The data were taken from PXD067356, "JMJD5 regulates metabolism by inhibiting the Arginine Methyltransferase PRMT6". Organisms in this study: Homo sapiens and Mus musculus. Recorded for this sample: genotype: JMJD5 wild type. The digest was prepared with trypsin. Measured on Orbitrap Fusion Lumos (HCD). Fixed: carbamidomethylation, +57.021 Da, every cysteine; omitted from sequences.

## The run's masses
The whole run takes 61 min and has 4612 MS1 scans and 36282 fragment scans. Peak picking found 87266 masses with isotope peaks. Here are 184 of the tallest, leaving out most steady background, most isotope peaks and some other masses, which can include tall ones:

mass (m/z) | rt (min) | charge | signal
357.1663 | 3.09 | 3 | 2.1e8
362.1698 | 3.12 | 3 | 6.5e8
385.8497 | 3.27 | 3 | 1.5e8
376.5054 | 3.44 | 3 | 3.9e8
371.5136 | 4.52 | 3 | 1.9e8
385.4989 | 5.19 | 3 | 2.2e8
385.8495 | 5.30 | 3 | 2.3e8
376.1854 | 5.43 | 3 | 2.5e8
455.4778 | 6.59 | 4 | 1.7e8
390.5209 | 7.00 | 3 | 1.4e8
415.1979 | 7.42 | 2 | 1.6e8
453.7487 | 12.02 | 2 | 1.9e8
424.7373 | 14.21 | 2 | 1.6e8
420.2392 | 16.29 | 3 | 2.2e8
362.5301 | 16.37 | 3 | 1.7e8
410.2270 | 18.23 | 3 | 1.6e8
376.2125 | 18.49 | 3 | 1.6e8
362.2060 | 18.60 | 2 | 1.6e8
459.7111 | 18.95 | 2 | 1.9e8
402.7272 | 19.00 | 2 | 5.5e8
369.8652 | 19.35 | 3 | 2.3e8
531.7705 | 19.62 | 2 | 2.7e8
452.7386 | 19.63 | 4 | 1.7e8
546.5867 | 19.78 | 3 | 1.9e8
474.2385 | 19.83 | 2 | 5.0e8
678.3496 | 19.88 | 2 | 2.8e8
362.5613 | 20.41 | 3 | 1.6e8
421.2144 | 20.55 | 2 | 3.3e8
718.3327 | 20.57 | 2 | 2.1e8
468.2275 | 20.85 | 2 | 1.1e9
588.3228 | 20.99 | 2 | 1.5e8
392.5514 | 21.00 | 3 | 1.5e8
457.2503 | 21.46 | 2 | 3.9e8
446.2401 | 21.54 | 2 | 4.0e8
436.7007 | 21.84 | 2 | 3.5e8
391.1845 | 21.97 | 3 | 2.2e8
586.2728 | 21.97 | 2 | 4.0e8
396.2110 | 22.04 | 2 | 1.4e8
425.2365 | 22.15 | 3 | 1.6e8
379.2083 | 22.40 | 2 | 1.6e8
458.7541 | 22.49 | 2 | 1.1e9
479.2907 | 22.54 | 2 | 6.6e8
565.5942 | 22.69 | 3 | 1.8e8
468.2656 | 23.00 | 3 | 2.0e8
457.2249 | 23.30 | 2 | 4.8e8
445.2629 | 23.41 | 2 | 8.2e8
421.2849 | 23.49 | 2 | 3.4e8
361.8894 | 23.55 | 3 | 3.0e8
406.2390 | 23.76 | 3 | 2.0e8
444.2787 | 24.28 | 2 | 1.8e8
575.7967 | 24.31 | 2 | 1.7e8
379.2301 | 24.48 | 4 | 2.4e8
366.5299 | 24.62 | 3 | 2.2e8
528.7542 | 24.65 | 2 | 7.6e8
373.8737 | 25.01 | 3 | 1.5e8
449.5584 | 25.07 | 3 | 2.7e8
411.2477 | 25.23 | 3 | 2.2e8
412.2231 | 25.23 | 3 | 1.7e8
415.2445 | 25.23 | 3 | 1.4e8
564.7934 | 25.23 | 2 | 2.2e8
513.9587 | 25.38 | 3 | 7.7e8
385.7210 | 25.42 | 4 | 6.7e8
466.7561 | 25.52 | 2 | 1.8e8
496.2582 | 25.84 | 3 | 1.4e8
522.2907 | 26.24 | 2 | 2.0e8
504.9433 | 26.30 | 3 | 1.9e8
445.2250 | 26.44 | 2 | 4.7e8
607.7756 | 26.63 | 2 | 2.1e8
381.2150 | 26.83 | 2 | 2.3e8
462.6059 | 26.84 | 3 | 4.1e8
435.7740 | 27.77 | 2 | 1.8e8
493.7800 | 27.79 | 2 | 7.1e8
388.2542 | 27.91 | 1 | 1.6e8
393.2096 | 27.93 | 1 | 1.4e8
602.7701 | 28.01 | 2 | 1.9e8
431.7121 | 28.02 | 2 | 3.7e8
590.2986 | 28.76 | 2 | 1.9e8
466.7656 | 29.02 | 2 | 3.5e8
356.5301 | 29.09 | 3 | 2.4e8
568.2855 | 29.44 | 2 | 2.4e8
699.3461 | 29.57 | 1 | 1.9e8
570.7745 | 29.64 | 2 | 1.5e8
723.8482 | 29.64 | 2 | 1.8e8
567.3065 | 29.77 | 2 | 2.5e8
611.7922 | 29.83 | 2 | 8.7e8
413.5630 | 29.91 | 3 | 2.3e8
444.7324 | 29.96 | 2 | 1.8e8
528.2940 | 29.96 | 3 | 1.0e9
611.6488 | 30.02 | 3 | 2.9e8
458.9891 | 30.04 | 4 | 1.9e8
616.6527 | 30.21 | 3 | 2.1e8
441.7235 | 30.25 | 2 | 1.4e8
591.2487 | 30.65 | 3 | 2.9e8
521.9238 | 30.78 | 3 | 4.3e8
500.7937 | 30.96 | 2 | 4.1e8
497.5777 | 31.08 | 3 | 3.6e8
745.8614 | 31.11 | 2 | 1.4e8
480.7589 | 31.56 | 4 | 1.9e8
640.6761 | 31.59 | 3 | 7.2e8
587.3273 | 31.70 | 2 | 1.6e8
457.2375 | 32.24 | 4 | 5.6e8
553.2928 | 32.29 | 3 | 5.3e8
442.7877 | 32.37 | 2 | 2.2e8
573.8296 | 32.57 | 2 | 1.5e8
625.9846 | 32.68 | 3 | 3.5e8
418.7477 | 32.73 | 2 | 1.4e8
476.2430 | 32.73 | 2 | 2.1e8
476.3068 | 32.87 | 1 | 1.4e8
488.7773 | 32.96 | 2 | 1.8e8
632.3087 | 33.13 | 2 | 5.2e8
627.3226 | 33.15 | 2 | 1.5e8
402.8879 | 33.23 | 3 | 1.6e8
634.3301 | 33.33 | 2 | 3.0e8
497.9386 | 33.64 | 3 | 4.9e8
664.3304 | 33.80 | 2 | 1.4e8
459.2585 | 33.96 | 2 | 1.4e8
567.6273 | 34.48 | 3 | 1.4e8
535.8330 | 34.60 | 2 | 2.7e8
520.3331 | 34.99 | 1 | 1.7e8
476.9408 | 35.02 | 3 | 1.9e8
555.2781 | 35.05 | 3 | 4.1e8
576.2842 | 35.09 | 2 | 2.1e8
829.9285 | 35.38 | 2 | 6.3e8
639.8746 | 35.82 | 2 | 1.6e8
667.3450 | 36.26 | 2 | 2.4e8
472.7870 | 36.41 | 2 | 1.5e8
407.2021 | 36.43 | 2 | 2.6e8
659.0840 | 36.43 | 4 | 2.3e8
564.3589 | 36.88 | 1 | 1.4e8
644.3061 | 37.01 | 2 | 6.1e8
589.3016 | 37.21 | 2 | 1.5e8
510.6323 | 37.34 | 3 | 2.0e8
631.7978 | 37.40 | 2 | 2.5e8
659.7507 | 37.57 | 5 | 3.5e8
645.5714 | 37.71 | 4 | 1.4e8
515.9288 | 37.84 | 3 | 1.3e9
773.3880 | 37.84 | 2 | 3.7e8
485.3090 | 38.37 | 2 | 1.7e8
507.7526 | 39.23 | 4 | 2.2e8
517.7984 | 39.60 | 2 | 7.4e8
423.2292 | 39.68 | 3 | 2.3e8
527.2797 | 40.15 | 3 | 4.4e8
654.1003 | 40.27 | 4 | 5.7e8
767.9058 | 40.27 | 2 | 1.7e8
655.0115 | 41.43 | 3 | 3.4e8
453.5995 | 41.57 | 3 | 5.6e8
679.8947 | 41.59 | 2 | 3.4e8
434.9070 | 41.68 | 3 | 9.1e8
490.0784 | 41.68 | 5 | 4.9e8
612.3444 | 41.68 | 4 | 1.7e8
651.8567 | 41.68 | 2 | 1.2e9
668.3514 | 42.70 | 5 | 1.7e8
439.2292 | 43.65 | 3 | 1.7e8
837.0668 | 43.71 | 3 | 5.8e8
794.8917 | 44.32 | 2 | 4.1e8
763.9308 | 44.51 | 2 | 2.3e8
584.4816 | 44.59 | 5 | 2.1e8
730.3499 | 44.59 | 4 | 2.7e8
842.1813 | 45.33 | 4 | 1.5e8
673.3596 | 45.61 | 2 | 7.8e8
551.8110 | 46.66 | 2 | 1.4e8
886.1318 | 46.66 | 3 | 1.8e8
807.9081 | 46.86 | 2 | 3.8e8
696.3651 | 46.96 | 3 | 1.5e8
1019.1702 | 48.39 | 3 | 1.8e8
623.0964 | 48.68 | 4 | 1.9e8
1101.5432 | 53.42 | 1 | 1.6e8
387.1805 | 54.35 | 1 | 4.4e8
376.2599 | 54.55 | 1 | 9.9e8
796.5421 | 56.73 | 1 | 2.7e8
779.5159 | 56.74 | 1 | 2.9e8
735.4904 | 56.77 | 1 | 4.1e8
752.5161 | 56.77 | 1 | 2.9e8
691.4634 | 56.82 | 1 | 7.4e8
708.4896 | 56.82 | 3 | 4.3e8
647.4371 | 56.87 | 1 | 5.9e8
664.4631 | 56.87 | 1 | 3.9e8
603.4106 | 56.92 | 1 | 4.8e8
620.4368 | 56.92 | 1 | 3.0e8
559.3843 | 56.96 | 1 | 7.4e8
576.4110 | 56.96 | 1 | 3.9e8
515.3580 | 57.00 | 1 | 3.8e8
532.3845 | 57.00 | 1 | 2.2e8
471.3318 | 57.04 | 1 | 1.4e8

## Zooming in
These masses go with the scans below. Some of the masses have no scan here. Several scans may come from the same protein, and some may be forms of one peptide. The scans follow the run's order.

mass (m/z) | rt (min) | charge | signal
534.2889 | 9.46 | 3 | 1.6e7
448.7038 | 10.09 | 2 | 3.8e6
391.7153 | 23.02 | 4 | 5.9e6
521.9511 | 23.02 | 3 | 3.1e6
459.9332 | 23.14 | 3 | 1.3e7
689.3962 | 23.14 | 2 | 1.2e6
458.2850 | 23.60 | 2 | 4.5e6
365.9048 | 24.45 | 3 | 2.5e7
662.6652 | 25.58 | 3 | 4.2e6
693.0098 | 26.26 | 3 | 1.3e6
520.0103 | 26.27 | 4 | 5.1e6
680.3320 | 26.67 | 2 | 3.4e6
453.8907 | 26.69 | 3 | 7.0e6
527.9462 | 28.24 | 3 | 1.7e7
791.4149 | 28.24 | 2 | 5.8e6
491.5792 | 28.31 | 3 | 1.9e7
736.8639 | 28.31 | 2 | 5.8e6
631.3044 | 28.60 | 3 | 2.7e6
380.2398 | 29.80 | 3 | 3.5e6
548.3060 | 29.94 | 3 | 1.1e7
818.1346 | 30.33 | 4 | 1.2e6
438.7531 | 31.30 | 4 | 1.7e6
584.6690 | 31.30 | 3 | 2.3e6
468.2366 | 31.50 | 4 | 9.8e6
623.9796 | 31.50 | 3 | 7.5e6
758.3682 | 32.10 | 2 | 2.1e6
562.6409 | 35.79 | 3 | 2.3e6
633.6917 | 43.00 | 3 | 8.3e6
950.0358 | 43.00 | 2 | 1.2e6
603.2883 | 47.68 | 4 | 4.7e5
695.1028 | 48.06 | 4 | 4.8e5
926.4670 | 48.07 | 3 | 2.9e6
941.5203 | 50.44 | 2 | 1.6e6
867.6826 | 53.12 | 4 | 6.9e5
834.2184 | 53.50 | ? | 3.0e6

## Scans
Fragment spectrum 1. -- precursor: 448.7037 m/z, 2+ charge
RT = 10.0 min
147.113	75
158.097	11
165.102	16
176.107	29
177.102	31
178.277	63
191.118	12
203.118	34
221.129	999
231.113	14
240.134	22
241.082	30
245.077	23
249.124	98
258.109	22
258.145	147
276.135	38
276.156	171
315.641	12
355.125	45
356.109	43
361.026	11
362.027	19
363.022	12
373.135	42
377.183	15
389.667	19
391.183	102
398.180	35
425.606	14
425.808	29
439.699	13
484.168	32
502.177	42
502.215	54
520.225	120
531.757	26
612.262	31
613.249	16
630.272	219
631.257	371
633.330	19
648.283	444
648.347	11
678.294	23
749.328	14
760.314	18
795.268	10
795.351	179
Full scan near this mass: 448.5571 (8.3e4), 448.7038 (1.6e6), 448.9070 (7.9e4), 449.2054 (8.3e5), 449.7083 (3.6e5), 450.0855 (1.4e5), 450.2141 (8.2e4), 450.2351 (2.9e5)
Assignments: y1 at 147.113, y2 at 276.156, y3 at 391.183, y4 at 520.225, y5 at 648.283, y6 at 795.351, y6(2+) at 398.180, b2 at 249.124, b3 at 377.183, y2-H2O at 258.145, y4-H2O at 502.215, y5-H2O at 630.272, y5-NH3 at 631.257, y5-H2O(2+) at 315.641, y6-NH3(2+) at 389.667, b2-H2O at 231.113, a2 at 221.129, prec-H2O(2+) at 439.699, ED internal at 245.077, QE internal at 258.109, FQ internal at 276.135, QED-H2O internal at 355.125, QED internal at 373.135, QEDE internal at 502.177
Sequences that fit:
#1 TFQEDEK (confidence 99%)
Protein: Centrosomal protein of 192 kDa (CEP192, Q8TEP8)

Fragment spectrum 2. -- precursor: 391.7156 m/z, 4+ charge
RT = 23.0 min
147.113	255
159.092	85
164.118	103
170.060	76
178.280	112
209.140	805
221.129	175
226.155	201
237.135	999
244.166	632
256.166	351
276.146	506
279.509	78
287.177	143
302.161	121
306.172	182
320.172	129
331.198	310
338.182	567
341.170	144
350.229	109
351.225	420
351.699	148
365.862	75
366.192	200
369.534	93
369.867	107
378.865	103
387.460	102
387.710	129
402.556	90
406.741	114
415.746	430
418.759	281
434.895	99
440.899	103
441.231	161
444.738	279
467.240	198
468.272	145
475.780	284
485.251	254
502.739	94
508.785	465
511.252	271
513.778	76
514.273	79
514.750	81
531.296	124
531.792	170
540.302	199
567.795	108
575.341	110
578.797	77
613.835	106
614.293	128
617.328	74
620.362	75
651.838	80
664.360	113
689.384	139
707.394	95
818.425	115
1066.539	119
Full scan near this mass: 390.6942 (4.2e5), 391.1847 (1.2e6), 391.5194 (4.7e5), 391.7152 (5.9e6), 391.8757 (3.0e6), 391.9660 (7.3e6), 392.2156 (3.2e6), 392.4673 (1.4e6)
Assignments: y1 at 147.113, y2 at 244.166, y3 at 331.198, y6(2+) at 350.229, y7(2+) at 418.759, y7(3+) at 279.509, y8(2+) at 475.780, y9(2+) at 540.302, y10(2+) at 613.835, y11(2+) at 664.360, b2 at 237.135, b3 at 338.182, b4 at 485.251, b5 at 614.293, b8(2+) at 511.252, b8(3+) at 341.170, b9(2+) at 567.795, b9(3+) at 378.865, b10(2+) at 617.328, b11(3+) at 440.899, y2-H2O at 226.155, y9-H2O(2+) at 531.296, y9-NH3(2+) at 531.792, b3-H2O at 320.172, b4-H2O at 467.240, b8-NH3(2+) at 502.739, b11-H2O(2+) at 651.838, a2 at 209.140, prec-NH3(4+) at 387.460, prec-NH3(4+) iso1 at 387.710, b11(3+) iso1 at 441.231
Sequences that fit:
#1 HVTFENHRIVSPK (confidence 99%)
Protein: Centrosomal protein of 192 kDa (CEP192, Q8TEP8)

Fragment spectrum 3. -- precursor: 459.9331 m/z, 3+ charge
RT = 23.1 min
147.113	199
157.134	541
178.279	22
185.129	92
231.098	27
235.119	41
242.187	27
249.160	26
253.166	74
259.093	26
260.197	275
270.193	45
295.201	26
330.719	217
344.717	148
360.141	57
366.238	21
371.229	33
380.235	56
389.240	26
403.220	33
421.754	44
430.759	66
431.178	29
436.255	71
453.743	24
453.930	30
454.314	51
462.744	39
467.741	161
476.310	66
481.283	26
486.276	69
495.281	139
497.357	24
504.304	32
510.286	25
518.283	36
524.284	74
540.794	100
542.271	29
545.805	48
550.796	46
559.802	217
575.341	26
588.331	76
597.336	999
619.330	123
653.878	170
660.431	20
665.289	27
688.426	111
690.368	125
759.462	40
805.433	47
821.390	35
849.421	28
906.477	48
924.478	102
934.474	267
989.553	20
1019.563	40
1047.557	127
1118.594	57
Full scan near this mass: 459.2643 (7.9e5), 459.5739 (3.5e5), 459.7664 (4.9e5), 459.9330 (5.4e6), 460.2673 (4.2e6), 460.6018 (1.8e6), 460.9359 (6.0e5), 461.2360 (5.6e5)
Assignments: y1 at 147.113, y2 at 260.197, y3 at 389.240, y4 at 518.283, y5 at 619.330, y6 at 690.368, y8 at 924.478, y8(2+) at 462.744, y9(2+) at 540.794, y10(2+) at 597.336, y11(2+) at 653.878, y11(3+) at 436.255, b2 at 185.129, b4 at 454.314, b6 at 688.426, b6(2+) at 344.717, b7 at 759.462, b7(2+) at 380.235, b8(2+) at 430.759, b9 at 989.553, b9(2+) at 495.281, b10 at 1118.594, b10(2+) at 559.802, y2-H2O at 242.187, y3-H2O at 371.229, y8-H2O at 906.477, y8-H2O(2+) at 453.743, y10-H2O(2+) at 588.331, b8-H2O(2+) at 421.754, b9-H2O(2+) at 486.276, b10-H2O(2+) at 550.796, a2 at 157.134, a6 at 660.431, prec-H2O(3+) at 453.930, TE internal at 231.098, PH internal at 235.119, EE internal at 259.093, IR internal at 270.193, TEE internal at 360.141, ATEE internal at 431.178, IRPH internal at 504.304, PHATEE internal at 665.289
Sequences that fit:
#1 AIIRPHATEEIK (confidence 99%)
Protein: Centrosomal protein of 192 kDa (CEP192, Q8TEP8)

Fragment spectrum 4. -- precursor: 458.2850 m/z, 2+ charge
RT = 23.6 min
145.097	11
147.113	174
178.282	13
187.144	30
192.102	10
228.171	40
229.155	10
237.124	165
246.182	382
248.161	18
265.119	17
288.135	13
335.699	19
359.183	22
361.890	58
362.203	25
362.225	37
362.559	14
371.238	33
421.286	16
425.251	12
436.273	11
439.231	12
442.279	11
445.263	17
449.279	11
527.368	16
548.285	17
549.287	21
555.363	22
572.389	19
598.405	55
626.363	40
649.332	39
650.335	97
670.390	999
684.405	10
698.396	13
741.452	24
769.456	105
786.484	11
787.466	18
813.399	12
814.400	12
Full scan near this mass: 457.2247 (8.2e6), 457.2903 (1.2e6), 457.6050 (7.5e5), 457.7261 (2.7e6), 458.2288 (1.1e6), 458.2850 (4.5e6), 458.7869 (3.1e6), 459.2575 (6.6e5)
Assignments: y1 at 147.113, y2 at 246.182, b3 at 371.238, b4 at 442.279, b5 at 555.363, b6 at 670.390, b6(2+) at 335.699, b7 at 769.456, y2-H2O at 228.171, y2-NH3 at 229.155, y6-NH3 at 684.405, b4-NH3 at 425.251, a2 at 187.144, a5 at 527.368, prec-H2O(2+) at 449.279
Sequences that fit:
#1 TLRAIDVK (confidence 99%)
Protein: Centrosomal protein of 192 kDa (CEP192, Q8TEP8)

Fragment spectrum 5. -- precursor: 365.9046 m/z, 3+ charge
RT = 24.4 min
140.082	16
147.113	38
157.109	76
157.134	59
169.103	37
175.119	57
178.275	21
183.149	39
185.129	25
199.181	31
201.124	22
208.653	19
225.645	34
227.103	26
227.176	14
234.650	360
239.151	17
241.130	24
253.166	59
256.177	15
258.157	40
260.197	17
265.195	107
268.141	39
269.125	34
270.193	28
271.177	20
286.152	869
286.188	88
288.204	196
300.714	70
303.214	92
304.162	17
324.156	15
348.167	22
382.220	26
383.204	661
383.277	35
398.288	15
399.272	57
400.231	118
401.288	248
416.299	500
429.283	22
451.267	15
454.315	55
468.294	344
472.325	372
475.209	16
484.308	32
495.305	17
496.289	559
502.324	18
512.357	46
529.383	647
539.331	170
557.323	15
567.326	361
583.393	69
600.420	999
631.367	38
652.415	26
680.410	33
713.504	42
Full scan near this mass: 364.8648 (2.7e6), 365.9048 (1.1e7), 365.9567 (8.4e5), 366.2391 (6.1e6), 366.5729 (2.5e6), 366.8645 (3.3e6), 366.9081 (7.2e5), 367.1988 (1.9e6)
Assignments: y1 at 147.113, y2 at 303.214, y3 at 416.299, y3(2+) at 208.653, y4 at 529.383, y4(2+) at 265.195, y5 at 600.420, y5(2+) at 300.714, y6 at 713.504, b2 at 286.152, b3 at 383.204, b4 at 496.289, b5 at 567.326, b6 at 680.410, y2-NH3 at 286.188, y3-H2O at 398.288, y3-NH3 at 399.272, y4-NH3 at 512.357, y5-NH3 at 583.393, b2-H2O at 268.141, b2-NH3 at 269.125, a2 at 258.157, a4 at 468.294, a5 at 539.331, a6 at 652.415, IA-CO internal at 157.134, IA internal at 185.129, LI-CO internal at 199.181, EP internal at 227.103, LI internal at 227.176, IR internal at 270.193, LIR internal at 383.277, ALIR internal at 454.315
Sequences that fit:
#1 REPIALIRK (confidence 99%)
Protein: Centrosomal protein of 192 kDa (CEP192, Q8TEP8)

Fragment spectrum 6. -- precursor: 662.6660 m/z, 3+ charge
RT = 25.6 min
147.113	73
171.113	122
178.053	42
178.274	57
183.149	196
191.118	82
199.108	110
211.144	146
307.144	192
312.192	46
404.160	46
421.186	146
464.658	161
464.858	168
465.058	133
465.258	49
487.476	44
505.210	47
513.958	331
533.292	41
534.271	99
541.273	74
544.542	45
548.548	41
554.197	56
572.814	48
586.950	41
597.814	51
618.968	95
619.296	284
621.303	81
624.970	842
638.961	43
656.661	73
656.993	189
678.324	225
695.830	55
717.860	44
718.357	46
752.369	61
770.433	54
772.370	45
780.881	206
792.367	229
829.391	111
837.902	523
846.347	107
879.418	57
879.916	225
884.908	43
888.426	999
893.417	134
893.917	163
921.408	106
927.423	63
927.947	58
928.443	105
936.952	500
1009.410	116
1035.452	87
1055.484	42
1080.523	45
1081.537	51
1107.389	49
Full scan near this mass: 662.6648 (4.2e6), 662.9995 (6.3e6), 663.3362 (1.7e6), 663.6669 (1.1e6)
Assignments: y1 at 147.113, y2 at 307.144, y3 at 421.186, y4 at 534.271, y5 at 621.303, y6 at 678.324, y7 at 792.367, y8 at 921.408, y9 at 1035.452, y12(2+) at 695.830, y13(2+) at 752.369, y14(2+) at 780.881, y15(2+) at 837.902, y16(2+) at 888.426, y17(2+) at 936.952, y17(3+) at 624.970, b2 at 211.144, b3 at 312.192, b10(2+) at 533.292, b11(2+) at 597.814, y3-NH3 at 404.160, y14-NH3(2+) at 772.370, y15-NH3(2+) at 829.391, y16-H2O(2+) at 879.418, y16-NH3(2+) at 879.916, y17-H2O(2+) at 927.947, y17-NH3(2+) at 928.443, b14-H2O(2+) at 717.860, a2 at 183.149, prec-H2O(3+) at 656.661, prec-NH3(3+) at 656.993, GL internal at 171.113, PT internal at 199.108, b14-H2O(2+) iso1 at 718.357
Sequences that fit:
#1 LPTNGLRQANENGSLNCK (confidence 99%)
Protein: Centrosomal protein of 192 kDa (CEP192, Q8TEP8)

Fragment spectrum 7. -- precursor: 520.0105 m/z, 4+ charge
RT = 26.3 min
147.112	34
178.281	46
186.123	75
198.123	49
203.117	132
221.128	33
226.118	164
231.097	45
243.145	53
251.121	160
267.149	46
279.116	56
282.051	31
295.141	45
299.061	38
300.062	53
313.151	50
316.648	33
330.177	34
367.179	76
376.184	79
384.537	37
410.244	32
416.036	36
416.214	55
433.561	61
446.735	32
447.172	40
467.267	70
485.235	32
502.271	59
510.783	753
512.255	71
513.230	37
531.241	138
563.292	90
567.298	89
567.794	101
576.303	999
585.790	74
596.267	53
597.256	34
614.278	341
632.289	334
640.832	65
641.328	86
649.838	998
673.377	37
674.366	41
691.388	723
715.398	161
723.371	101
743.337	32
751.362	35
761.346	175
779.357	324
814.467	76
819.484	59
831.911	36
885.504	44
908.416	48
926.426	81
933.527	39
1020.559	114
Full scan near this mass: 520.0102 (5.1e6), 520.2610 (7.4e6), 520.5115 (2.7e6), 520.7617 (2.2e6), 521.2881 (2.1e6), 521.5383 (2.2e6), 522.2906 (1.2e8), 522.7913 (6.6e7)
Assignments: y1 at 147.112, y5 at 691.388, y6 at 819.484, y6(2+) at 410.244, y7 at 933.527, y7(2+) at 467.267, y8 at 1020.559, y8(2+) at 510.783, y9(2+) at 576.303, y9(3+) at 384.537, y10(2+) at 649.838, y10(3+) at 433.561, y11(2+) at 723.371, b2 at 186.123, b4 at 416.214, b5 at 531.241, b6 at 632.289, b6(2+) at 316.648, b7 at 779.357, b8 at 926.426, y5-NH3 at 674.366, y8-NH3(2+) at 502.271, y9-H2O(2+) at 567.298, y9-NH3(2+) at 567.794, y10-H2O(2+) at 640.832, y10-NH3(2+) at 641.328, b5-H2O at 513.230, b6-H2O at 614.278, b7-H2O at 761.346, b8-H2O at 908.416, a7 at 751.362, PQ-CO internal at 198.123, PQ internal at 226.118, TE internal at 231.097, NK internal at 243.145, FM-CO internal at 251.121, FM internal at 279.116, SNK internal at 330.177, TEDT internal at 447.172
Sequences that fit:
#1 GKTEDTFFMSNKPQRYK (confidence 99%)
Protein: Centrosomal protein of 192 kDa (CEP192, Q8TEP8)

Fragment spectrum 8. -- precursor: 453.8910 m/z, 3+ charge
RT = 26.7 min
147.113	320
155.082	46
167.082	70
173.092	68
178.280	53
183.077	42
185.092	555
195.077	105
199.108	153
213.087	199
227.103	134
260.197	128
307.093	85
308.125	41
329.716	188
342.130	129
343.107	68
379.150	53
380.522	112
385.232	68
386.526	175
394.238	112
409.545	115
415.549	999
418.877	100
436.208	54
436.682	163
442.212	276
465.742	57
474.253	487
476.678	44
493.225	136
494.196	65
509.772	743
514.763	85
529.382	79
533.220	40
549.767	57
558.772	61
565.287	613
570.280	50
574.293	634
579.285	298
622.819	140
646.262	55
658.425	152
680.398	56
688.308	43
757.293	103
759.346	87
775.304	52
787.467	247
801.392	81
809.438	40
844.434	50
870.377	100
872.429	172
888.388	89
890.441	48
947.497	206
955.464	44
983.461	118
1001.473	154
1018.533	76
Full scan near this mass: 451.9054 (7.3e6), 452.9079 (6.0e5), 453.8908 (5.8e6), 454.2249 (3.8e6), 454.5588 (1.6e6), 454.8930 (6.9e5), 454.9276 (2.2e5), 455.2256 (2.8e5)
Assignments: y1 at 147.113, y2 at 260.197, y4 at 529.382, y5 at 658.425, y5(2+) at 329.716, y6 at 787.467, y6(2+) at 394.238, y7 at 947.497, y7(2+) at 474.253, y8 at 1018.533, y8(2+) at 509.772, y9(2+) at 574.293, y10(2+) at 622.819, y10(3+) at 415.549, b2 at 213.087, b3 at 342.130, b8(2+) at 494.196, y6-H2O(2+) at 385.232, y7-NH3(2+) at 465.742, y9-H2O(2+) at 565.287, b2-H2O at 195.077, a2 at 185.092, PE-CO internal at 199.108, PE internal at 227.103
Sequences that fit:
#1 DPEACEERILK (confidence 99%)
Protein: Centrosomal protein of 192 kDa (CEP192, Q8TEP8)

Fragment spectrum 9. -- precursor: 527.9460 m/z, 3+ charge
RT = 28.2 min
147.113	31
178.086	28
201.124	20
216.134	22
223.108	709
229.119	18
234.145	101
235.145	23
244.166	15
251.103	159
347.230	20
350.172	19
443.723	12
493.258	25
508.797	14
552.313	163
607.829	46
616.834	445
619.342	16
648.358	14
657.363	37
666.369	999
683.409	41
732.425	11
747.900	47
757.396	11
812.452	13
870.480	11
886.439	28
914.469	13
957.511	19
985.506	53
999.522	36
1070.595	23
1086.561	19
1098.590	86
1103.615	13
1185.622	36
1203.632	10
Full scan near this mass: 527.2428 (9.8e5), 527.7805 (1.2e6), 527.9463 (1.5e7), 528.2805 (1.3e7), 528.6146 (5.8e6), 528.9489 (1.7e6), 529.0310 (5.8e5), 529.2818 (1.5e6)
Assignments: y1 at 147.113, y2 at 234.145, y3 at 347.230, y6 at 619.342, y7 at 732.425, y9(2+) at 508.797, y10 at 1103.615, y10(2+) at 552.313, y11(2+) at 616.834, y12(2+) at 666.369, y13(2+) at 747.900, b2 at 251.103, b3 at 350.172, y2-H2O at 216.134, y4-NH3(2+) at 201.124, y11-H2O(2+) at 607.829, y12-H2O(2+) at 657.363, a2 at 223.108, VE internal at 229.119
Sequences that fit:
#1 SYVESQRLSNALSK (confidence 99%)
Protein: Centrosomal protein of 192 kDa (CEP192, Q8TEP8)

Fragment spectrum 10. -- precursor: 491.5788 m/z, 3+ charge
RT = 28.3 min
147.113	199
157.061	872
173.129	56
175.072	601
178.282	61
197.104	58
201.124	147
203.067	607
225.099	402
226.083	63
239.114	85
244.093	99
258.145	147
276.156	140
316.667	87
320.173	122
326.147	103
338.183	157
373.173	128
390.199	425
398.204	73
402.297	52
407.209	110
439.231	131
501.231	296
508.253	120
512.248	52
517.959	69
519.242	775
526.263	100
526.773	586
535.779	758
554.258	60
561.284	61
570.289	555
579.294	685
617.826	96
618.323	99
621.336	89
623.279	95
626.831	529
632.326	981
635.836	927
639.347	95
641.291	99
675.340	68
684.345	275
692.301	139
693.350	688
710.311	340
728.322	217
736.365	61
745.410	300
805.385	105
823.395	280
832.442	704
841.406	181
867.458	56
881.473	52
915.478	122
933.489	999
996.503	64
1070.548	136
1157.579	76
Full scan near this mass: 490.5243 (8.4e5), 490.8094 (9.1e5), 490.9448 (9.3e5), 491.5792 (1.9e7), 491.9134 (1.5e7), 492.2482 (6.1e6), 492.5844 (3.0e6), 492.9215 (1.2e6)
Assignments: y1 at 147.113, y2 at 276.156, y3 at 390.199, y4 at 519.242, y5 at 632.326, y5(2+) at 316.667, y6 at 745.410, y7 at 832.442, y8 at 933.489, y9 at 1070.548, y9(2+) at 535.779, y10 at 1157.579, y10(2+) at 579.294, y11(2+) at 635.836, y12(2+) at 693.350, b2 at 203.067, b6 at 641.291, b7 at 728.322, b8 at 841.406, y2-H2O at 258.145, y3-NH3 at 373.173, y4-H2O at 501.231, y8-H2O at 915.478, y9-H2O(2+) at 526.773, y10-H2O(2+) at 570.289, y11-H2O(2+) at 626.831, y12-H2O(2+) at 684.345, b6-H2O at 623.279, b7-H2O at 710.311, b8-H2O at 823.395, a2 at 175.072, LS-CO internal at 173.129, SH-CO internal at 197.104, LS internal at 201.124, SH internal at 225.099, EN-H2O internal at 226.083, HT internal at 239.114, EN internal at 244.093, LSH-H2O internal at 320.173, SHT internal at 326.147, LSH internal at 338.183, LSHT internal at 439.231
Sequences that fit:
#1 SDLSHTSLLENEK (confidence 99%)
Protein: Centrosomal protein of 192 kDa (CEP192, Q8TEP8)

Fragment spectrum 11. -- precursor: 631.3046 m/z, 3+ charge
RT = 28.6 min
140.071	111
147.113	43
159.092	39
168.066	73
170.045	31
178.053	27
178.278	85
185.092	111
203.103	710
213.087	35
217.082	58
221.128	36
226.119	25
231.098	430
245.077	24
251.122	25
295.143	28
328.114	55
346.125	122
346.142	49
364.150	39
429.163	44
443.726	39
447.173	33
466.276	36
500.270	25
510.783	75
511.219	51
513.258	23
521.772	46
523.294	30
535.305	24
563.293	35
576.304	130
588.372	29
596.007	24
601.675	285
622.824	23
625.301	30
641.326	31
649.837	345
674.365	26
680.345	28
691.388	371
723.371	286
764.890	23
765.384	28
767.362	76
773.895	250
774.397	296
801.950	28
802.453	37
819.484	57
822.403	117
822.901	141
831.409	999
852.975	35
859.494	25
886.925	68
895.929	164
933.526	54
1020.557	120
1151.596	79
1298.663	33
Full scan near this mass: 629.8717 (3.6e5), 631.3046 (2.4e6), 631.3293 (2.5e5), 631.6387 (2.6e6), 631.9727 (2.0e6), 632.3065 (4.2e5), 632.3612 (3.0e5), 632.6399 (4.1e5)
Against scan 7, the neutral mass is about 185.12 Da lighter. The peaks in common include that scan's y5, y6, y7, y8, y8(2+), y9(2+), y10(2+) and y11(2+). Shifted by that mass: scan 7's b4 to 231.098 (b2 here), b5 to 346.125 (b3 here), b6 to 447.173 (b4 here).
Assignments: y1 at 147.113, y3 at 466.276, y5 at 691.388, y6 at 819.484, y7 at 933.526, y8 at 1020.557, y8(2+) at 510.783, y9 at 1151.596, y9(2+) at 576.304, y10 at 1298.663, y10(2+) at 649.837, y11(2+) at 723.371, y12(2+) at 773.895, y13(2+) at 831.409, y14(2+) at 895.929, b2 at 231.098, b3 at 346.125, b4 at 447.173, y5-NH3 at 674.365, y6-NH3 at 802.453, y10-NH3(2+) at 641.326, y12-H2O(2+) at 764.890, y12-NH3(2+) at 765.384, y13-H2O(2+) at 822.403, y13-NH3(2+) at 822.901, y14-H2O(2+) at 886.925, b2-H2O at 213.087, b3-H2O at 328.114, b4-H2O at 429.163, a2 at 203.103, prec-H2O(3+) at 625.301, DT internal at 217.082, PQ internal at 226.119, ED internal at 245.077, FF internal at 295.143, DTF-H2O internal at 346.142, DTF internal at 364.150, DTFF internal at 511.219, y12(2+) iso1 at 774.397
Sequences that fit:
#1 TEDTFFMSNKPQRYK (confidence 99%)
Protein: Centrosomal protein of 192 kDa (CEP192, Q8TEP8)

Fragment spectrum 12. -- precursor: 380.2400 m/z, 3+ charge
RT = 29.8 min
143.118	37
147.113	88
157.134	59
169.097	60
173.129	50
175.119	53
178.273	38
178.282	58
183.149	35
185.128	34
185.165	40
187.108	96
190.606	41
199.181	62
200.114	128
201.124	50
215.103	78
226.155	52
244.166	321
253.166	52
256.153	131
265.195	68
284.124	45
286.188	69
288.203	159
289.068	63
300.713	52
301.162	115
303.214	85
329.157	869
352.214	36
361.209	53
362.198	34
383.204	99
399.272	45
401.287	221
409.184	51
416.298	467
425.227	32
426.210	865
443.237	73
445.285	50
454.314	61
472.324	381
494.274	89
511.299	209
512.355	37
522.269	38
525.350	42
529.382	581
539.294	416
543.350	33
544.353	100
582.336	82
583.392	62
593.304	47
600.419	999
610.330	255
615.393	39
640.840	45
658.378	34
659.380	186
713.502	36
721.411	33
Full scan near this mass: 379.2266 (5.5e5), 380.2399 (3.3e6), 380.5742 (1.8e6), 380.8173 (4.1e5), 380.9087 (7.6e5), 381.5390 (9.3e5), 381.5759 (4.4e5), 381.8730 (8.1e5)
Against scan 5, the neutral mass is about 43.01 Da heavier. The peaks in common include scan 5's y1, y2, y3, y4, y4(2+), y5, y5(2+) and y6. Moved by the same mass: scan 5's b2 to 329.157, b3 to 426.210, b4 to 539.294, b5 to 610.330.
Assignments: y1 at 147.113, y2 at 303.214, y3 at 416.298, y4 at 529.382, y4(2+) at 265.195, y5 at 600.419, y5(2+) at 300.713, y6 at 713.502, b1 at 200.114, b2 at 329.157, b3 at 426.210, b4 at 539.294, b5 at 610.330, y2-NH3 at 286.188, y3-NH3 at 399.272, y4-NH3 at 512.355, y5-NH3 at 583.392, b3-NH3 at 409.184, b4-NH3 at 522.269, b5-NH3 at 593.304, a2 at 301.162, a4 at 511.299, a5 at 582.336, IA-CO internal at 157.134, IA internal at 185.128, ALIR internal at 454.314
Sequences that fit:
#1 (carb)-REPIALIRK (confidence 85%)
#2 other (confidence 15%)
Protein: Centrosomal protein of 192 kDa (CEP192, Q8TEP8)

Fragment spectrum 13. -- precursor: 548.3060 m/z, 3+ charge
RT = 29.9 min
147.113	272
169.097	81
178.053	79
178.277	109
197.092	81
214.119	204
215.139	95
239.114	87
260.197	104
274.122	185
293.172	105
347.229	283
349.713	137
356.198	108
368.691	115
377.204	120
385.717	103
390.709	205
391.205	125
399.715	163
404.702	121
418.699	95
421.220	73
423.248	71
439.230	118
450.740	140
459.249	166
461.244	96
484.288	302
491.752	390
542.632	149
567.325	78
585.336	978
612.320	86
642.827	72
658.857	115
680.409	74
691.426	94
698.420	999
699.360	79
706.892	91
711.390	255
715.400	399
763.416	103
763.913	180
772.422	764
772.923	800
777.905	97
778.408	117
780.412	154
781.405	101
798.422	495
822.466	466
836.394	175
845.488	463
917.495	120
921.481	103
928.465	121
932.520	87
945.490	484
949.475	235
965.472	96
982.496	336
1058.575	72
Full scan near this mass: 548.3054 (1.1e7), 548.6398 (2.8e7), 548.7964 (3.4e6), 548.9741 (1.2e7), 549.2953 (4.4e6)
Assignments: y1 at 147.113, y2 at 260.197, y3 at 347.229, y4 at 484.288, y5 at 585.336, y5(2+) at 293.172, y6 at 698.420, y6(2+) at 349.713, y7 at 845.488, y7(2+) at 423.248, y8 at 932.520, y11(2+) at 658.857, y12(2+) at 715.400, y13(2+) at 772.422, b2 at 214.119, b6 at 711.390, b6(2+) at 356.198, b7 at 798.422, b7(2+) at 399.715, b8 at 945.490, b9 at 1058.575, y5-H2O at 567.325, y6-H2O at 680.409, y12-NH3(2+) at 706.892, y13-H2O(2+) at 763.416, y13-NH3(2+) at 763.913, b2-NH3 at 197.092, b7-H2O at 780.412, b7-H2O(2+) at 390.709, b7-NH3(2+) at 391.205, b8-NH3 at 928.465, a8 at 917.495, prec-NH3(3+) at 542.632, IT internal at 215.139, TH internal at 239.114, ITHS internal at 439.230, y13(2+) iso1 at 772.923
Sequences that fit:
#1 VNLRNNSFITHSLK (confidence 99%)
Protein: Centrosomal protein of 192 kDa (CEP192, Q8TEP8)

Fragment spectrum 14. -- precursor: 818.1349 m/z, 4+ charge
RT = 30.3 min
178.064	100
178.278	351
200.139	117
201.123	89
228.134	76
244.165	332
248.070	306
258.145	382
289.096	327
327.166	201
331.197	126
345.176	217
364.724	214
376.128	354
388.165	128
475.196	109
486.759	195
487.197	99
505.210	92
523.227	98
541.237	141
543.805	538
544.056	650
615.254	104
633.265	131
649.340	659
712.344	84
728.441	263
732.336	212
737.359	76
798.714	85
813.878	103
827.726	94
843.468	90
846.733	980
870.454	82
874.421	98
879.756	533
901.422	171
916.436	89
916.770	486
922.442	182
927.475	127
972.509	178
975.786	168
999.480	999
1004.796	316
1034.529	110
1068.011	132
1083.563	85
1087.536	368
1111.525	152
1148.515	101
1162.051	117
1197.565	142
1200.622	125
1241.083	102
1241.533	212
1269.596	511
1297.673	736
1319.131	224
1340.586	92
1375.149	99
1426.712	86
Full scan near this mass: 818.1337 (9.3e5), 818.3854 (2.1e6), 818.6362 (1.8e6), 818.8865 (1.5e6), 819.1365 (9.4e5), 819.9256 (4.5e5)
Assignments: y2 at 244.165, y3 at 331.197, y6 at 728.441, y6(2+) at 364.724, y7 at 843.468, y8 at 972.509, y8(2+) at 486.759, y9 at 1087.536, y10 at 1200.622, y11 at 1297.673, y11(2+) at 649.340, y12 at 1426.712, y15(2+) at 901.422, y17(2+) at 999.480, y18(2+) at 1068.011, y18(3+) at 712.344, y19(2+) at 1111.525, y20(2+) at 1162.051, y21(2+) at 1197.565, y21(3+) at 798.714, y22(2+) at 1241.083, y22(3+) at 827.726, y23(2+) at 1269.596, y23(3+) at 846.733, y24(2+) at 1319.131, y24(3+) at 879.756, y25(3+) at 922.442, y26(3+) at 975.786, y27(3+) at 1004.796, b3 at 258.145, b4 at 345.176, b5 at 505.210, b6 at 633.265, b7 at 732.336, b4-H2O at 327.166, b5-H2O at 487.197, b6-H2O at 615.254, prec-NH3(4+) at 813.878, QV-CO internal at 200.139, LS internal at 201.123, QV internal at 228.134, SC internal at 248.070, CQ internal at 289.096, SCQ internal at 376.128, CQV internal at 388.165, SCQV internal at 475.196
Sequences that fit:
#1 SGLSCQVGSATSHPVSCQEPIDEDQRISPK (confidence 99%)
Protein: Centrosomal protein of 192 kDa (CEP192, Q8TEP8)

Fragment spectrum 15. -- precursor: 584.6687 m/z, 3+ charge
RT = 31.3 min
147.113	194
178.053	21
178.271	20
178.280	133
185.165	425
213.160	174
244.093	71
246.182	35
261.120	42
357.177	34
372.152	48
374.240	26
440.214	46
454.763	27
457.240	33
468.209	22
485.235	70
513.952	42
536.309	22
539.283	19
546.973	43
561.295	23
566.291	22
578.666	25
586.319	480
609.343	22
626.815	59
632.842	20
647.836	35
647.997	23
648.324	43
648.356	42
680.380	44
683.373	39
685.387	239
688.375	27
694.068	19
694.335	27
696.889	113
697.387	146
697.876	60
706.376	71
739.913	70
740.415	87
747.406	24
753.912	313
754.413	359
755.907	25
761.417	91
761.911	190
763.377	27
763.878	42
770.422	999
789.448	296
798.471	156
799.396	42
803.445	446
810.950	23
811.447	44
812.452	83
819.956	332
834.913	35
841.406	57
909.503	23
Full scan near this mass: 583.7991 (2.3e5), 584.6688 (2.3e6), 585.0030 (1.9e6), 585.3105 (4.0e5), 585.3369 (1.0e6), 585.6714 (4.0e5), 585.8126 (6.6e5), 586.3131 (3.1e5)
Assignments: y1 at 147.113, y2 at 246.182, y13(2+) at 696.889, y14(2+) at 770.422, y14(3+) at 513.952, y15(2+) at 819.956, y15(3+) at 546.973, b2 at 213.160, b11(2+) at 609.343, b13(2+) at 680.380, b14(2+) at 753.912, b15(2+) at 803.445, y13-NH3(2+) at 688.375, y14-NH3(2+) at 761.911, y15-H2O(2+) at 810.950, y15-NH3(2+) at 811.447, a2 at 185.165, prec-H2O(3+) at 578.666, y13(2+) iso1 at 697.387, b14(2+) iso1 at 754.413
Sequences that fit:
#1 IVFSVRNTGSRAAFVK (confidence 90%)
Protein: Centrosomal protein of 192 kDa (CEP192, Q8TEP8)

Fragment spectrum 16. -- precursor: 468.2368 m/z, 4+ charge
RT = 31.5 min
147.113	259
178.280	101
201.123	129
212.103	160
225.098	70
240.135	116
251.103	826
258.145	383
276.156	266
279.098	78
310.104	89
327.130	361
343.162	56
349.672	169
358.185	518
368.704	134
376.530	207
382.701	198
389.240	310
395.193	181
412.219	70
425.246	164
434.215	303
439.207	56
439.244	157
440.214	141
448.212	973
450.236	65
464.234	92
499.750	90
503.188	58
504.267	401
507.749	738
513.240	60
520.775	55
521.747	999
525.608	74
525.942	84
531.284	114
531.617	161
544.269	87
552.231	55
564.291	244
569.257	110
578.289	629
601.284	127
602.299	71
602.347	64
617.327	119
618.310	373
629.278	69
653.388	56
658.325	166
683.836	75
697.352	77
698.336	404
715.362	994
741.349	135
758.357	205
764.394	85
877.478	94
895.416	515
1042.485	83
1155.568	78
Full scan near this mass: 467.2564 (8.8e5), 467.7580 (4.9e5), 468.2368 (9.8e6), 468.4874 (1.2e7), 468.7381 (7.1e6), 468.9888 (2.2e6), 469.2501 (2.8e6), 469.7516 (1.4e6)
Assignments: y1 at 147.113, y2 at 276.156, y3 at 389.240, y4 at 504.267, y5 at 618.310, y6 at 715.362, y6(2+) at 358.185, y13(3+) at 531.284, b2 at 279.098, b4 at 503.188, b6 at 758.357, b7 at 895.416, b7(2+) at 448.212, b8 at 1042.485, b8(2+) at 521.747, b9 at 1155.568, b9(2+) at 578.289, b11(2+) at 683.836, b12(2+) at 741.349, y2-H2O at 258.145, y5-NH3 at 601.284, y6-H2O at 697.352, y6-NH3 at 698.336, y6-NH3(2+) at 349.672, b7-H2O(2+) at 439.207, a2 at 251.103, PN internal at 212.103, SH internal at 225.098, PND internal at 327.130, NDL internal at 343.162, LPND internal at 440.214, PNDLE internal at 569.257, y13(3+) iso1 at 531.617
Sequences that fit:
#1 DYSHVRHFLPNDLEK (confidence 99%)
Protein: Centrosomal protein of 192 kDa (CEP192, Q8TEP8)

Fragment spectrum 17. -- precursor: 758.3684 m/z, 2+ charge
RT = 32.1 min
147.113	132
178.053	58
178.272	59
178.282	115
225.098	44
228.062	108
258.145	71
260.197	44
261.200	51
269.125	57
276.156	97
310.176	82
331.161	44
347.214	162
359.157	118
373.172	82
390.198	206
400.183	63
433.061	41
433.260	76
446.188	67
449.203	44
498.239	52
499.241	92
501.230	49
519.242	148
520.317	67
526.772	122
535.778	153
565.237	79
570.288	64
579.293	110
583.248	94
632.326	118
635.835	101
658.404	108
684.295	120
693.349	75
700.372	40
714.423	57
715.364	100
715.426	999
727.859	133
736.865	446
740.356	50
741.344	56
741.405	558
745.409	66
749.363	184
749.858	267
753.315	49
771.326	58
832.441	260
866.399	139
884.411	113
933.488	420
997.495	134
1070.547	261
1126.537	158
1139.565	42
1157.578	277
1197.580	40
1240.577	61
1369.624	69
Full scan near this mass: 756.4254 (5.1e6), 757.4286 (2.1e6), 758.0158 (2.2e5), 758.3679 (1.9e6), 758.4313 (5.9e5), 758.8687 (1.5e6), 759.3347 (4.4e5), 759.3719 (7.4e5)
Compared with scan 10, this peptide measures about 43.01 Da heavier. The peaks in common include that scan's y7, y8, y9, y9(2+), y10, y10(2+), y11(2+) and y12(2+). Shifted by that mass: that scan's b6 to 684.295, b7 to 771.326, b8 to 884.411.
Assignments: y1 at 147.113, y2 at 276.156, y3 at 390.198, y4 at 519.242, y5 at 632.326, y6 at 745.409, y7 at 832.441, y8 at 933.488, y9 at 1070.547, y9(2+) at 535.778, y10 at 1157.578, y10(2+) at 579.293, y11(2+) at 635.835, y12(2+) at 693.349, b3 at 359.157, b4 at 446.188, b5 at 583.248, b6 at 684.295, b7 at 771.326, b8 at 884.411, b9 at 997.495, b10 at 1126.537, b11 at 1240.577, b12 at 1369.624, y2-H2O at 258.145, y3-NH3 at 373.172, y4-H2O at 501.230, y9-H2O(2+) at 526.772, y10-H2O at 1139.565, y10-H2O(2+) at 570.288, b2-H2O at 228.062, b5-H2O at 565.237, b7-H2O at 753.315, b8-H2O at 866.399, a3 at 331.161, prec-H2O(2+) at 749.363, prec-NH3(2+) at 749.858, SH internal at 225.098
Sequences that fit:
#1 (carb)-SDLSHTSLLENEK (confidence 85%)
#2 other (confidence 15%)
Protein: Centrosomal protein of 192 kDa (CEP192, Q8TEP8)

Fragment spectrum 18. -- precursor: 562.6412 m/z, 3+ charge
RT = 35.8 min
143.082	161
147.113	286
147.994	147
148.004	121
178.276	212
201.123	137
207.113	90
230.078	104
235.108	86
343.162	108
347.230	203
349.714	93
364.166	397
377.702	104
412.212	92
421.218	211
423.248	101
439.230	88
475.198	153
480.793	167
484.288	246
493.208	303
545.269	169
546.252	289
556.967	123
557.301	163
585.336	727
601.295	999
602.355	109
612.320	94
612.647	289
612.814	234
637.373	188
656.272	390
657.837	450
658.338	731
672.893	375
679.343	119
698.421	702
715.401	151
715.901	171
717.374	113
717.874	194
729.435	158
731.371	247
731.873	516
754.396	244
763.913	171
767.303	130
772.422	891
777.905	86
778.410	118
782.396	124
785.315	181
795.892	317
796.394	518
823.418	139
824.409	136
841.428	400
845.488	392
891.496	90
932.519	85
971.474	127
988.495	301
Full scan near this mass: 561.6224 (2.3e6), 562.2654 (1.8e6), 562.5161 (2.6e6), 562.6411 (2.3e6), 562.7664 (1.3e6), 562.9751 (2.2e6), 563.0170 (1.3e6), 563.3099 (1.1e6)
Against scan 13, this peptide measures about 43.01 Da heavier. The peaks in common include scan 13's y5, y6, y6(2+), y7, y7(2+), y8, y12(2+) and y13(2+). Shifted by that mass, divided by the ion's charge: that scan's b6 to 754.396, b6(2+) to 377.702, b7 to 841.428, b7(2+) to 421.218, b8 to 988.495.
Assignments: y1 at 147.113, y3 at 347.230, y4 at 484.288, y5 at 585.336, y6 at 698.421, y6(2+) at 349.714, y7 at 845.488, y7(2+) at 423.248, y8 at 932.519, y12(2+) at 715.401, y13(2+) at 772.422, b1 at 143.082, b6 at 754.396, b6(2+) at 377.702, b7 at 841.428, b7(2+) at 421.218, b8 at 988.495, y13-NH3(2+) at 763.913, b7-H2O at 823.418, b7-NH3 at 824.409, b7-H2O(2+) at 412.212, b8-NH3 at 971.474, prec-NH3(3+) at 556.967, ITHS internal at 439.230, prec-NH3(3+) iso1 at 557.301, y12(2+) iso1 at 715.901
Sequences that fit:
#1 (carb)-VNLRNNSFITHSLK (confidence 85%)
#2 other (confidence 15%)
Protein: Centrosomal protein of 192 kDa (CEP192, Q8TEP8)

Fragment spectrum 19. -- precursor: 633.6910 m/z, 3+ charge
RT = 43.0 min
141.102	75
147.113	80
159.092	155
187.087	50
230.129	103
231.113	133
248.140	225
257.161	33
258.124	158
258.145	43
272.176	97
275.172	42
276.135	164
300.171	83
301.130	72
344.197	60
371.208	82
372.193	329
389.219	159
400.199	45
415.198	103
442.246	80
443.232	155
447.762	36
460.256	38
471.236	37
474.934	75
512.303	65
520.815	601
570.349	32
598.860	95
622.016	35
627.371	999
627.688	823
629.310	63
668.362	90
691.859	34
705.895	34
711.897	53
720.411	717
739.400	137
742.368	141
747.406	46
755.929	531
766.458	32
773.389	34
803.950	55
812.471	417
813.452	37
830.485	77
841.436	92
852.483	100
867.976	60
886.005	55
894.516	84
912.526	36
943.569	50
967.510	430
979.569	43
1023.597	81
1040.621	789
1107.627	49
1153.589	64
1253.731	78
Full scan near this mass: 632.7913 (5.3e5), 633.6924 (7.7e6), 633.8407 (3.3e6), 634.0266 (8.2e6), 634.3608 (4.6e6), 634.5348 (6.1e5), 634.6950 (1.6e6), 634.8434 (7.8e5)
Assignments: y1 at 147.113, y2 at 275.172, y7 at 830.485, y8 at 943.569, y9 at 1040.621, y9(2+) at 520.815, y10(2+) at 570.349, y11(2+) at 598.860, y12 at 1253.731, y12(2+) at 627.371, y13(2+) at 720.411, y14(2+) at 755.929, y15(2+) at 812.471, y16(2+) at 886.005, b2 at 276.135, b3 at 389.219, b4 at 460.256, y2-H2O at 257.161, y2-NH3 at 258.145, y7-NH3 at 813.452, y9-NH3 at 1023.597, y9-NH3(2+) at 512.303, y13-NH3(2+) at 711.897, b2-H2O at 258.124, b3-H2O at 371.208, b3-NH3 at 372.193, b4-H2O at 442.246, b4-NH3 at 443.232, b5-NH3 at 629.310, b7-H2O at 742.368, b8-H2O at 841.436, b14-H2O(2+) at 747.406, b15-H2O(2+) at 803.950, b16-H2O(2+) at 867.976, a2 at 248.140, prec-H2O(3+) at 627.688, WGG internal at 301.130, WGGV internal at 400.199, imm. W at 159.092
Sequences that fit:
#1 QFLAWGGVPLGRTQLQK (confidence 99%)
Protein: Centrosomal protein of 192 kDa (CEP192, Q8TEP8)

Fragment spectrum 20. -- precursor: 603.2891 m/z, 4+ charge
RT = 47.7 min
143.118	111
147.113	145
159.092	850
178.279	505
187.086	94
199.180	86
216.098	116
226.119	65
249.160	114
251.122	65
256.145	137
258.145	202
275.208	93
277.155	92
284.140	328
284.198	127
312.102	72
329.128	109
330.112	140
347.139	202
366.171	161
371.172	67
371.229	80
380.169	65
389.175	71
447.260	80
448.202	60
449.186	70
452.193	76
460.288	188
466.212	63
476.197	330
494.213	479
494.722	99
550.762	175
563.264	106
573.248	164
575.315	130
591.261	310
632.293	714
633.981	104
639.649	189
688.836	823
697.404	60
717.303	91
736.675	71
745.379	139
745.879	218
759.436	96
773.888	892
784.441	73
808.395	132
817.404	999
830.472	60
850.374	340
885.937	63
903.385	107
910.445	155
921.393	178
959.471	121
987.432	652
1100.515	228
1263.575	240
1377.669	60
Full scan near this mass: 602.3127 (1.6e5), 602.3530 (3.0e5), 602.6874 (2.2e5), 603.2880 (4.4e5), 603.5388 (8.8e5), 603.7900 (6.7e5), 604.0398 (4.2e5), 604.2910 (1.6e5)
Assignments: y1 at 147.113, y2 at 275.208, y4 at 460.288, y5 at 575.315, y7 at 850.374, y8 at 987.432, y9 at 1100.515, y9(2+) at 550.762, y10 at 1263.575, y10(2+) at 632.293, y11(2+) at 688.836, y12(2+) at 745.379, y13(2+) at 773.888, y14(2+) at 817.404, y15(2+) at 910.445, y16(3+) at 639.649, b2 at 216.098, b3 at 347.139, b5 at 591.261, b8 at 921.393, y14-H2O(2+) at 808.395, b3-H2O at 329.128, b3-NH3 at 330.112, b4-H2O at 476.197, b5-H2O at 573.248, b8-H2O at 903.385, a5 at 563.264, IY-CO internal at 249.160, PW-CO internal at 256.145, SGL internal at 258.145, IY internal at 277.155, PW internal at 284.140, GLI internal at 284.198, PWS internal at 371.172, SGLI internal at 371.229, GLIY internal at 447.260, imm. W at 159.092, y12(2+) iso1 at 745.879
Sequences that fit:
#1 QSMFPWSGLIYIHCDDGQKK (confidence 99%)
Protein: Centrosomal protein of 192 kDa (CEP192, Q8TEP8)

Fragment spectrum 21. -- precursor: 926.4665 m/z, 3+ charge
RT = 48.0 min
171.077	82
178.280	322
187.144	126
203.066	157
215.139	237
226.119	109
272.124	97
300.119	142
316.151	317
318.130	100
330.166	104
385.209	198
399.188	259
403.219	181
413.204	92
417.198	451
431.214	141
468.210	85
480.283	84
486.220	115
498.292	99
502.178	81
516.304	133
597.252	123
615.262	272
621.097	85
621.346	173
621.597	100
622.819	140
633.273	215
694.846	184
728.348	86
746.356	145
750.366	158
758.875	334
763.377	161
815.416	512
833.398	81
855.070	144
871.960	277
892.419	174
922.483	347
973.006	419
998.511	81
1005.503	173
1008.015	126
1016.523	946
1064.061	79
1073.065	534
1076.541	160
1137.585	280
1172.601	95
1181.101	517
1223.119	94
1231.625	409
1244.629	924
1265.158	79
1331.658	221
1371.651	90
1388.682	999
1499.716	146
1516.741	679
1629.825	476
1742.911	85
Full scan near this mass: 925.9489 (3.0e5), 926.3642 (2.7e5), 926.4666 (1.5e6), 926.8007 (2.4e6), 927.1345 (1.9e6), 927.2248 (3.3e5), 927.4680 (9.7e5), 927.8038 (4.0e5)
Assignments: y6 at 763.377, y7 at 892.419, y8 at 1005.503, y9 at 1076.541, y11 at 1244.629, y11(2+) at 622.819, y12 at 1331.658, y13 at 1388.682, y13(2+) at 694.846, y14 at 1516.741, y14(2+) at 758.875, y15 at 1629.825, y15(2+) at 815.416, y16 at 1742.911, y16(2+) at 871.960, y17(2+) at 922.483, y18(2+) at 973.006, y19(2+) at 1016.523, y20(2+) at 1073.065, y21(2+) at 1137.585, y22(2+) at 1181.101, y23(2+) at 1231.625, b2 at 203.066, b3 at 316.151, b4 at 417.198, b6 at 633.273, b7 at 746.356, y13-NH3 at 1371.651, y14-NH3 at 1499.716, y14-NH3(2+) at 750.366, y19-NH3(2+) at 1008.015, y20-H2O(2+) at 1064.061, y23-NH3(2+) at 1223.119, b4-H2O at 399.188, b5-H2O at 486.220, b6-H2O at 615.262, b7-H2O at 728.348, IT-CO internal at 187.144, IT internal at 215.139, TSE-H2O internal at 300.119, TSE internal at 318.130, DIT internal at 330.166, AALE internal at 385.209, LSTT internal at 403.219, ITSE internal at 431.214
Sequences that fit:
#1 SDITSELSTTIIQGSPAALEERAMEK (confidence 99%)
Protein: Centrosomal protein of 192 kDa (CEP192, Q8TEP8)

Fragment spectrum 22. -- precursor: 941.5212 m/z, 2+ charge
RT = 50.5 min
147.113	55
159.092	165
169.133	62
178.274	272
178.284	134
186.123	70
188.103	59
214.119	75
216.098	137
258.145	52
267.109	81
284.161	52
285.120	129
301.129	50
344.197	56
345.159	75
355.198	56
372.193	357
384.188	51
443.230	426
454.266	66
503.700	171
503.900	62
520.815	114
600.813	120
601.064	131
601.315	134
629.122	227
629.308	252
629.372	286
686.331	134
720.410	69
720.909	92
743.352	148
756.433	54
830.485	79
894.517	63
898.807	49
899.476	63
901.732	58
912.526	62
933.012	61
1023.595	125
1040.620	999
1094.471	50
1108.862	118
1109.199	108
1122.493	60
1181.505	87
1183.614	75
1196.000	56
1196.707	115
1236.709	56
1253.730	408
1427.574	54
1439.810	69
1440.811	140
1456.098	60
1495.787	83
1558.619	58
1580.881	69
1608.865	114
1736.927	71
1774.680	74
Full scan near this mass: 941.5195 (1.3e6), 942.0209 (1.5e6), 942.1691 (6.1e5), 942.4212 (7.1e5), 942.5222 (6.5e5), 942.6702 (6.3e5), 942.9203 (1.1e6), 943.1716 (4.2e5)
Relative to scan 19, the neutral mass is about 17.02 Da lighter. The peaks in common include that scan's y1, y7, y9, y9(2+), y12 and y13(2+). Shifted by that mass: scan 19's b3 to 372.193, b4 to 443.230.
Assignments: y1 at 147.113, y7 at 830.485, y9 at 1040.620, y9(2+) at 520.815, y11 at 1196.707, y12 at 1253.730, y13 at 1439.810, y13(2+) at 720.410, b3 at 372.193, b4 at 443.230, b5 at 629.308, b6 at 686.331, b7 at 743.352, y2-NH3 at 258.145, y6-NH3 at 756.433, y9-NH3 at 1023.595, y12-NH3 at 1236.709, a3 at 344.197, a5 at 601.315, prec-NH3(2+) at 933.012, GGV internal at 214.119, WGG internal at 301.129, imm. W at 159.092, y13(2+) iso1 at 720.909
Sequences that fit:
#1 (pyro)-QFLAWGGVPLGRTQLQK (confidence 99%)
Protein: Centrosomal protein of 192 kDa (CEP192, Q8TEP8)
Probably mixed in: NTSVPVSAVFMDKPEEFISEMDMSCEVNECRK, charge 4, m/z 942.17; its peaks: b2 at 216.098, y8 at 1094.471, y9 at 1181.505, y11 at 1427.574, y12 at 1558.619, y14 at 1774.680

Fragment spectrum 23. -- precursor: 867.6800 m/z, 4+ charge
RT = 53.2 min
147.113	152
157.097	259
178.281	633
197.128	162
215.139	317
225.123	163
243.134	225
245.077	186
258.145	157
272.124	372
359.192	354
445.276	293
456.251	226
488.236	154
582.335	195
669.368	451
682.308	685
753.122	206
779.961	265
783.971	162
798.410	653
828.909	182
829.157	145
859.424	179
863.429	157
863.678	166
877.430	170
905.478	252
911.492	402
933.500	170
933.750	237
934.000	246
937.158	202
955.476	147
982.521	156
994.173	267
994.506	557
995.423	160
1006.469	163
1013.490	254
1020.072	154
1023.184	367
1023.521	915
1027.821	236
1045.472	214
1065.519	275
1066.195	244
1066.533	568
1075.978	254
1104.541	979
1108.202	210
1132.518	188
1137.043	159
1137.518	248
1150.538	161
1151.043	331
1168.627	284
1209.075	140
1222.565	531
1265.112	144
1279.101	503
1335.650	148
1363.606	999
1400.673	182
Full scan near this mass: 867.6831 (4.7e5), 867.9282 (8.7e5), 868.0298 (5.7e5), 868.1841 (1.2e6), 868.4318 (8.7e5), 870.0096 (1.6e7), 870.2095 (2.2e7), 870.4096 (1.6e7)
Assignments: y1 at 147.113, y4 at 445.276, y5 at 582.335, y6 at 669.368, y7 at 798.410, y8 at 911.492, y8(2+) at 456.251, y11 at 1168.627, y27(3+) at 994.173, y28(3+) at 1023.184, y29(3+) at 1066.195, y30(3+) at 1104.541, b2 at 157.097, b3 at 272.124, b19(2+) at 1045.472, b21(2+) at 1150.538, b23(2+) at 1222.565, b24(2+) at 1279.101, b25(2+) at 1335.650, y2-NH3 at 258.145, prec-NH3(4+) at 863.429, prec-NH3(4+) iso1 at 863.678, y27(3+) iso1 at 994.506, y28(3+) iso1 at 1023.521, y29(3+) iso1 at 1066.533, b21(2+) iso1 at 1151.043
Sequences that fit:
#1 GVDESGDVFRATYAAFRCSPISGLLESHGIQK (confidence 90%)
Protein: Centrosomal protein of 192 kDa (CEP192, Q8TEP8)

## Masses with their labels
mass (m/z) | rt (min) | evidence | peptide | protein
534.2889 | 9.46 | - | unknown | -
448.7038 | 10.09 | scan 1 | TFQEDEK | CEP192
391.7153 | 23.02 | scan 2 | HVTFENHRIVSPK | CEP192
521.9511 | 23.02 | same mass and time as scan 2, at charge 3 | HVTFENHRIVSPK | CEP192
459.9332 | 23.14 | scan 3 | AIIRPHATEEIK | CEP192
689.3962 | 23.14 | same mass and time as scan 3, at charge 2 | AIIRPHATEEIK | CEP192
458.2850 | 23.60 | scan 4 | TLRAIDVK | CEP192
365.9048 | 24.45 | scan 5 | REPIALIRK | CEP192
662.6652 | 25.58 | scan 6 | LPTNGLRQANENGSLNCK | CEP192
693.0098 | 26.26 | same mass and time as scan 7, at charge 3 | GKTEDTFFMSNKPQRYK | CEP192
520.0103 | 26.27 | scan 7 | GKTEDTFFMSNKPQRYK | CEP192
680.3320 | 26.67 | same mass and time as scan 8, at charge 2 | DPEACEERILK | CEP192
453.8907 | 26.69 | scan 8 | DPEACEERILK | CEP192
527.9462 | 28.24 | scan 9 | SYVESQRLSNALSK | CEP192
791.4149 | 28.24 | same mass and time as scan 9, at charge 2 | SYVESQRLSNALSK | CEP192
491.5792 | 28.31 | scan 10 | SDLSHTSLLENEK | CEP192
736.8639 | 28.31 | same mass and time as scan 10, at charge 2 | SDLSHTSLLENEK | CEP192
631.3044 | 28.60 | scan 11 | TEDTFFMSNKPQRYK | CEP192
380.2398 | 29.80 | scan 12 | (carb)-REPIALIRK | CEP192
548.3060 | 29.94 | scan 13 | VNLRNNSFITHSLK | CEP192
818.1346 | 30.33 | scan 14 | SGLSCQVGSATSHPVSCQEPIDEDQRISPK | CEP192
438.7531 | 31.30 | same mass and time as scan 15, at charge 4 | IVFSVRNTGSRAAFVK | CEP192
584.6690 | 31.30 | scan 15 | IVFSVRNTGSRAAFVK | CEP192
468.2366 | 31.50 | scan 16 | DYSHVRHFLPNDLEK | CEP192
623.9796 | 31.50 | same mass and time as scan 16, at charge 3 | DYSHVRHFLPNDLEK | CEP192
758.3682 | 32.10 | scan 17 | (carb)-SDLSHTSLLENEK | CEP192
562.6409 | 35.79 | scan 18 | (carb)-VNLRNNSFITHSLK | CEP192
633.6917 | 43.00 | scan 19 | QFLAWGGVPLGRTQLQK | CEP192
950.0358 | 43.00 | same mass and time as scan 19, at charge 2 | QFLAWGGVPLGRTQLQK | CEP192
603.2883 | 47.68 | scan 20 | QSMFPWSGLIYIHCDDGQKK | CEP192
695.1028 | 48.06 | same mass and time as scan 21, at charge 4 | SDITSELSTTIIQGSPAALEERAMEK | CEP192
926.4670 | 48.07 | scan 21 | SDITSELSTTIIQGSPAALEERAMEK | CEP192
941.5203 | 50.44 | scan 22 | (pyro)-QFLAWGGVPLGRTQLQK | CEP192
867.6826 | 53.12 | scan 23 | GVDESGDVFRATYAAFRCSPISGLLESHGIQK | CEP192
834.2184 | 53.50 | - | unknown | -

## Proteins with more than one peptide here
- Scans 1, 2, 3, 4, 5, 6, 7, 8, 9, 10, 11, 12, 13, 14, 15, 16, 17, 18, 19, 20, 21, 22 and 23: 19 peptides of Centrosomal protein of 192 kDa (CEP192, Q8TEP8). These scans cover residues 104-117, 190-202, 256-273, 361-368, 616-624, 686-702, 749-755, 758-772, 949-961, 1064-1089, 1173-1202, 1434-1445, 1718-1728, 1770-1786, 1911-1926, 2203-2222, 2318-2349 and 2461-2474 of its 2537 residues.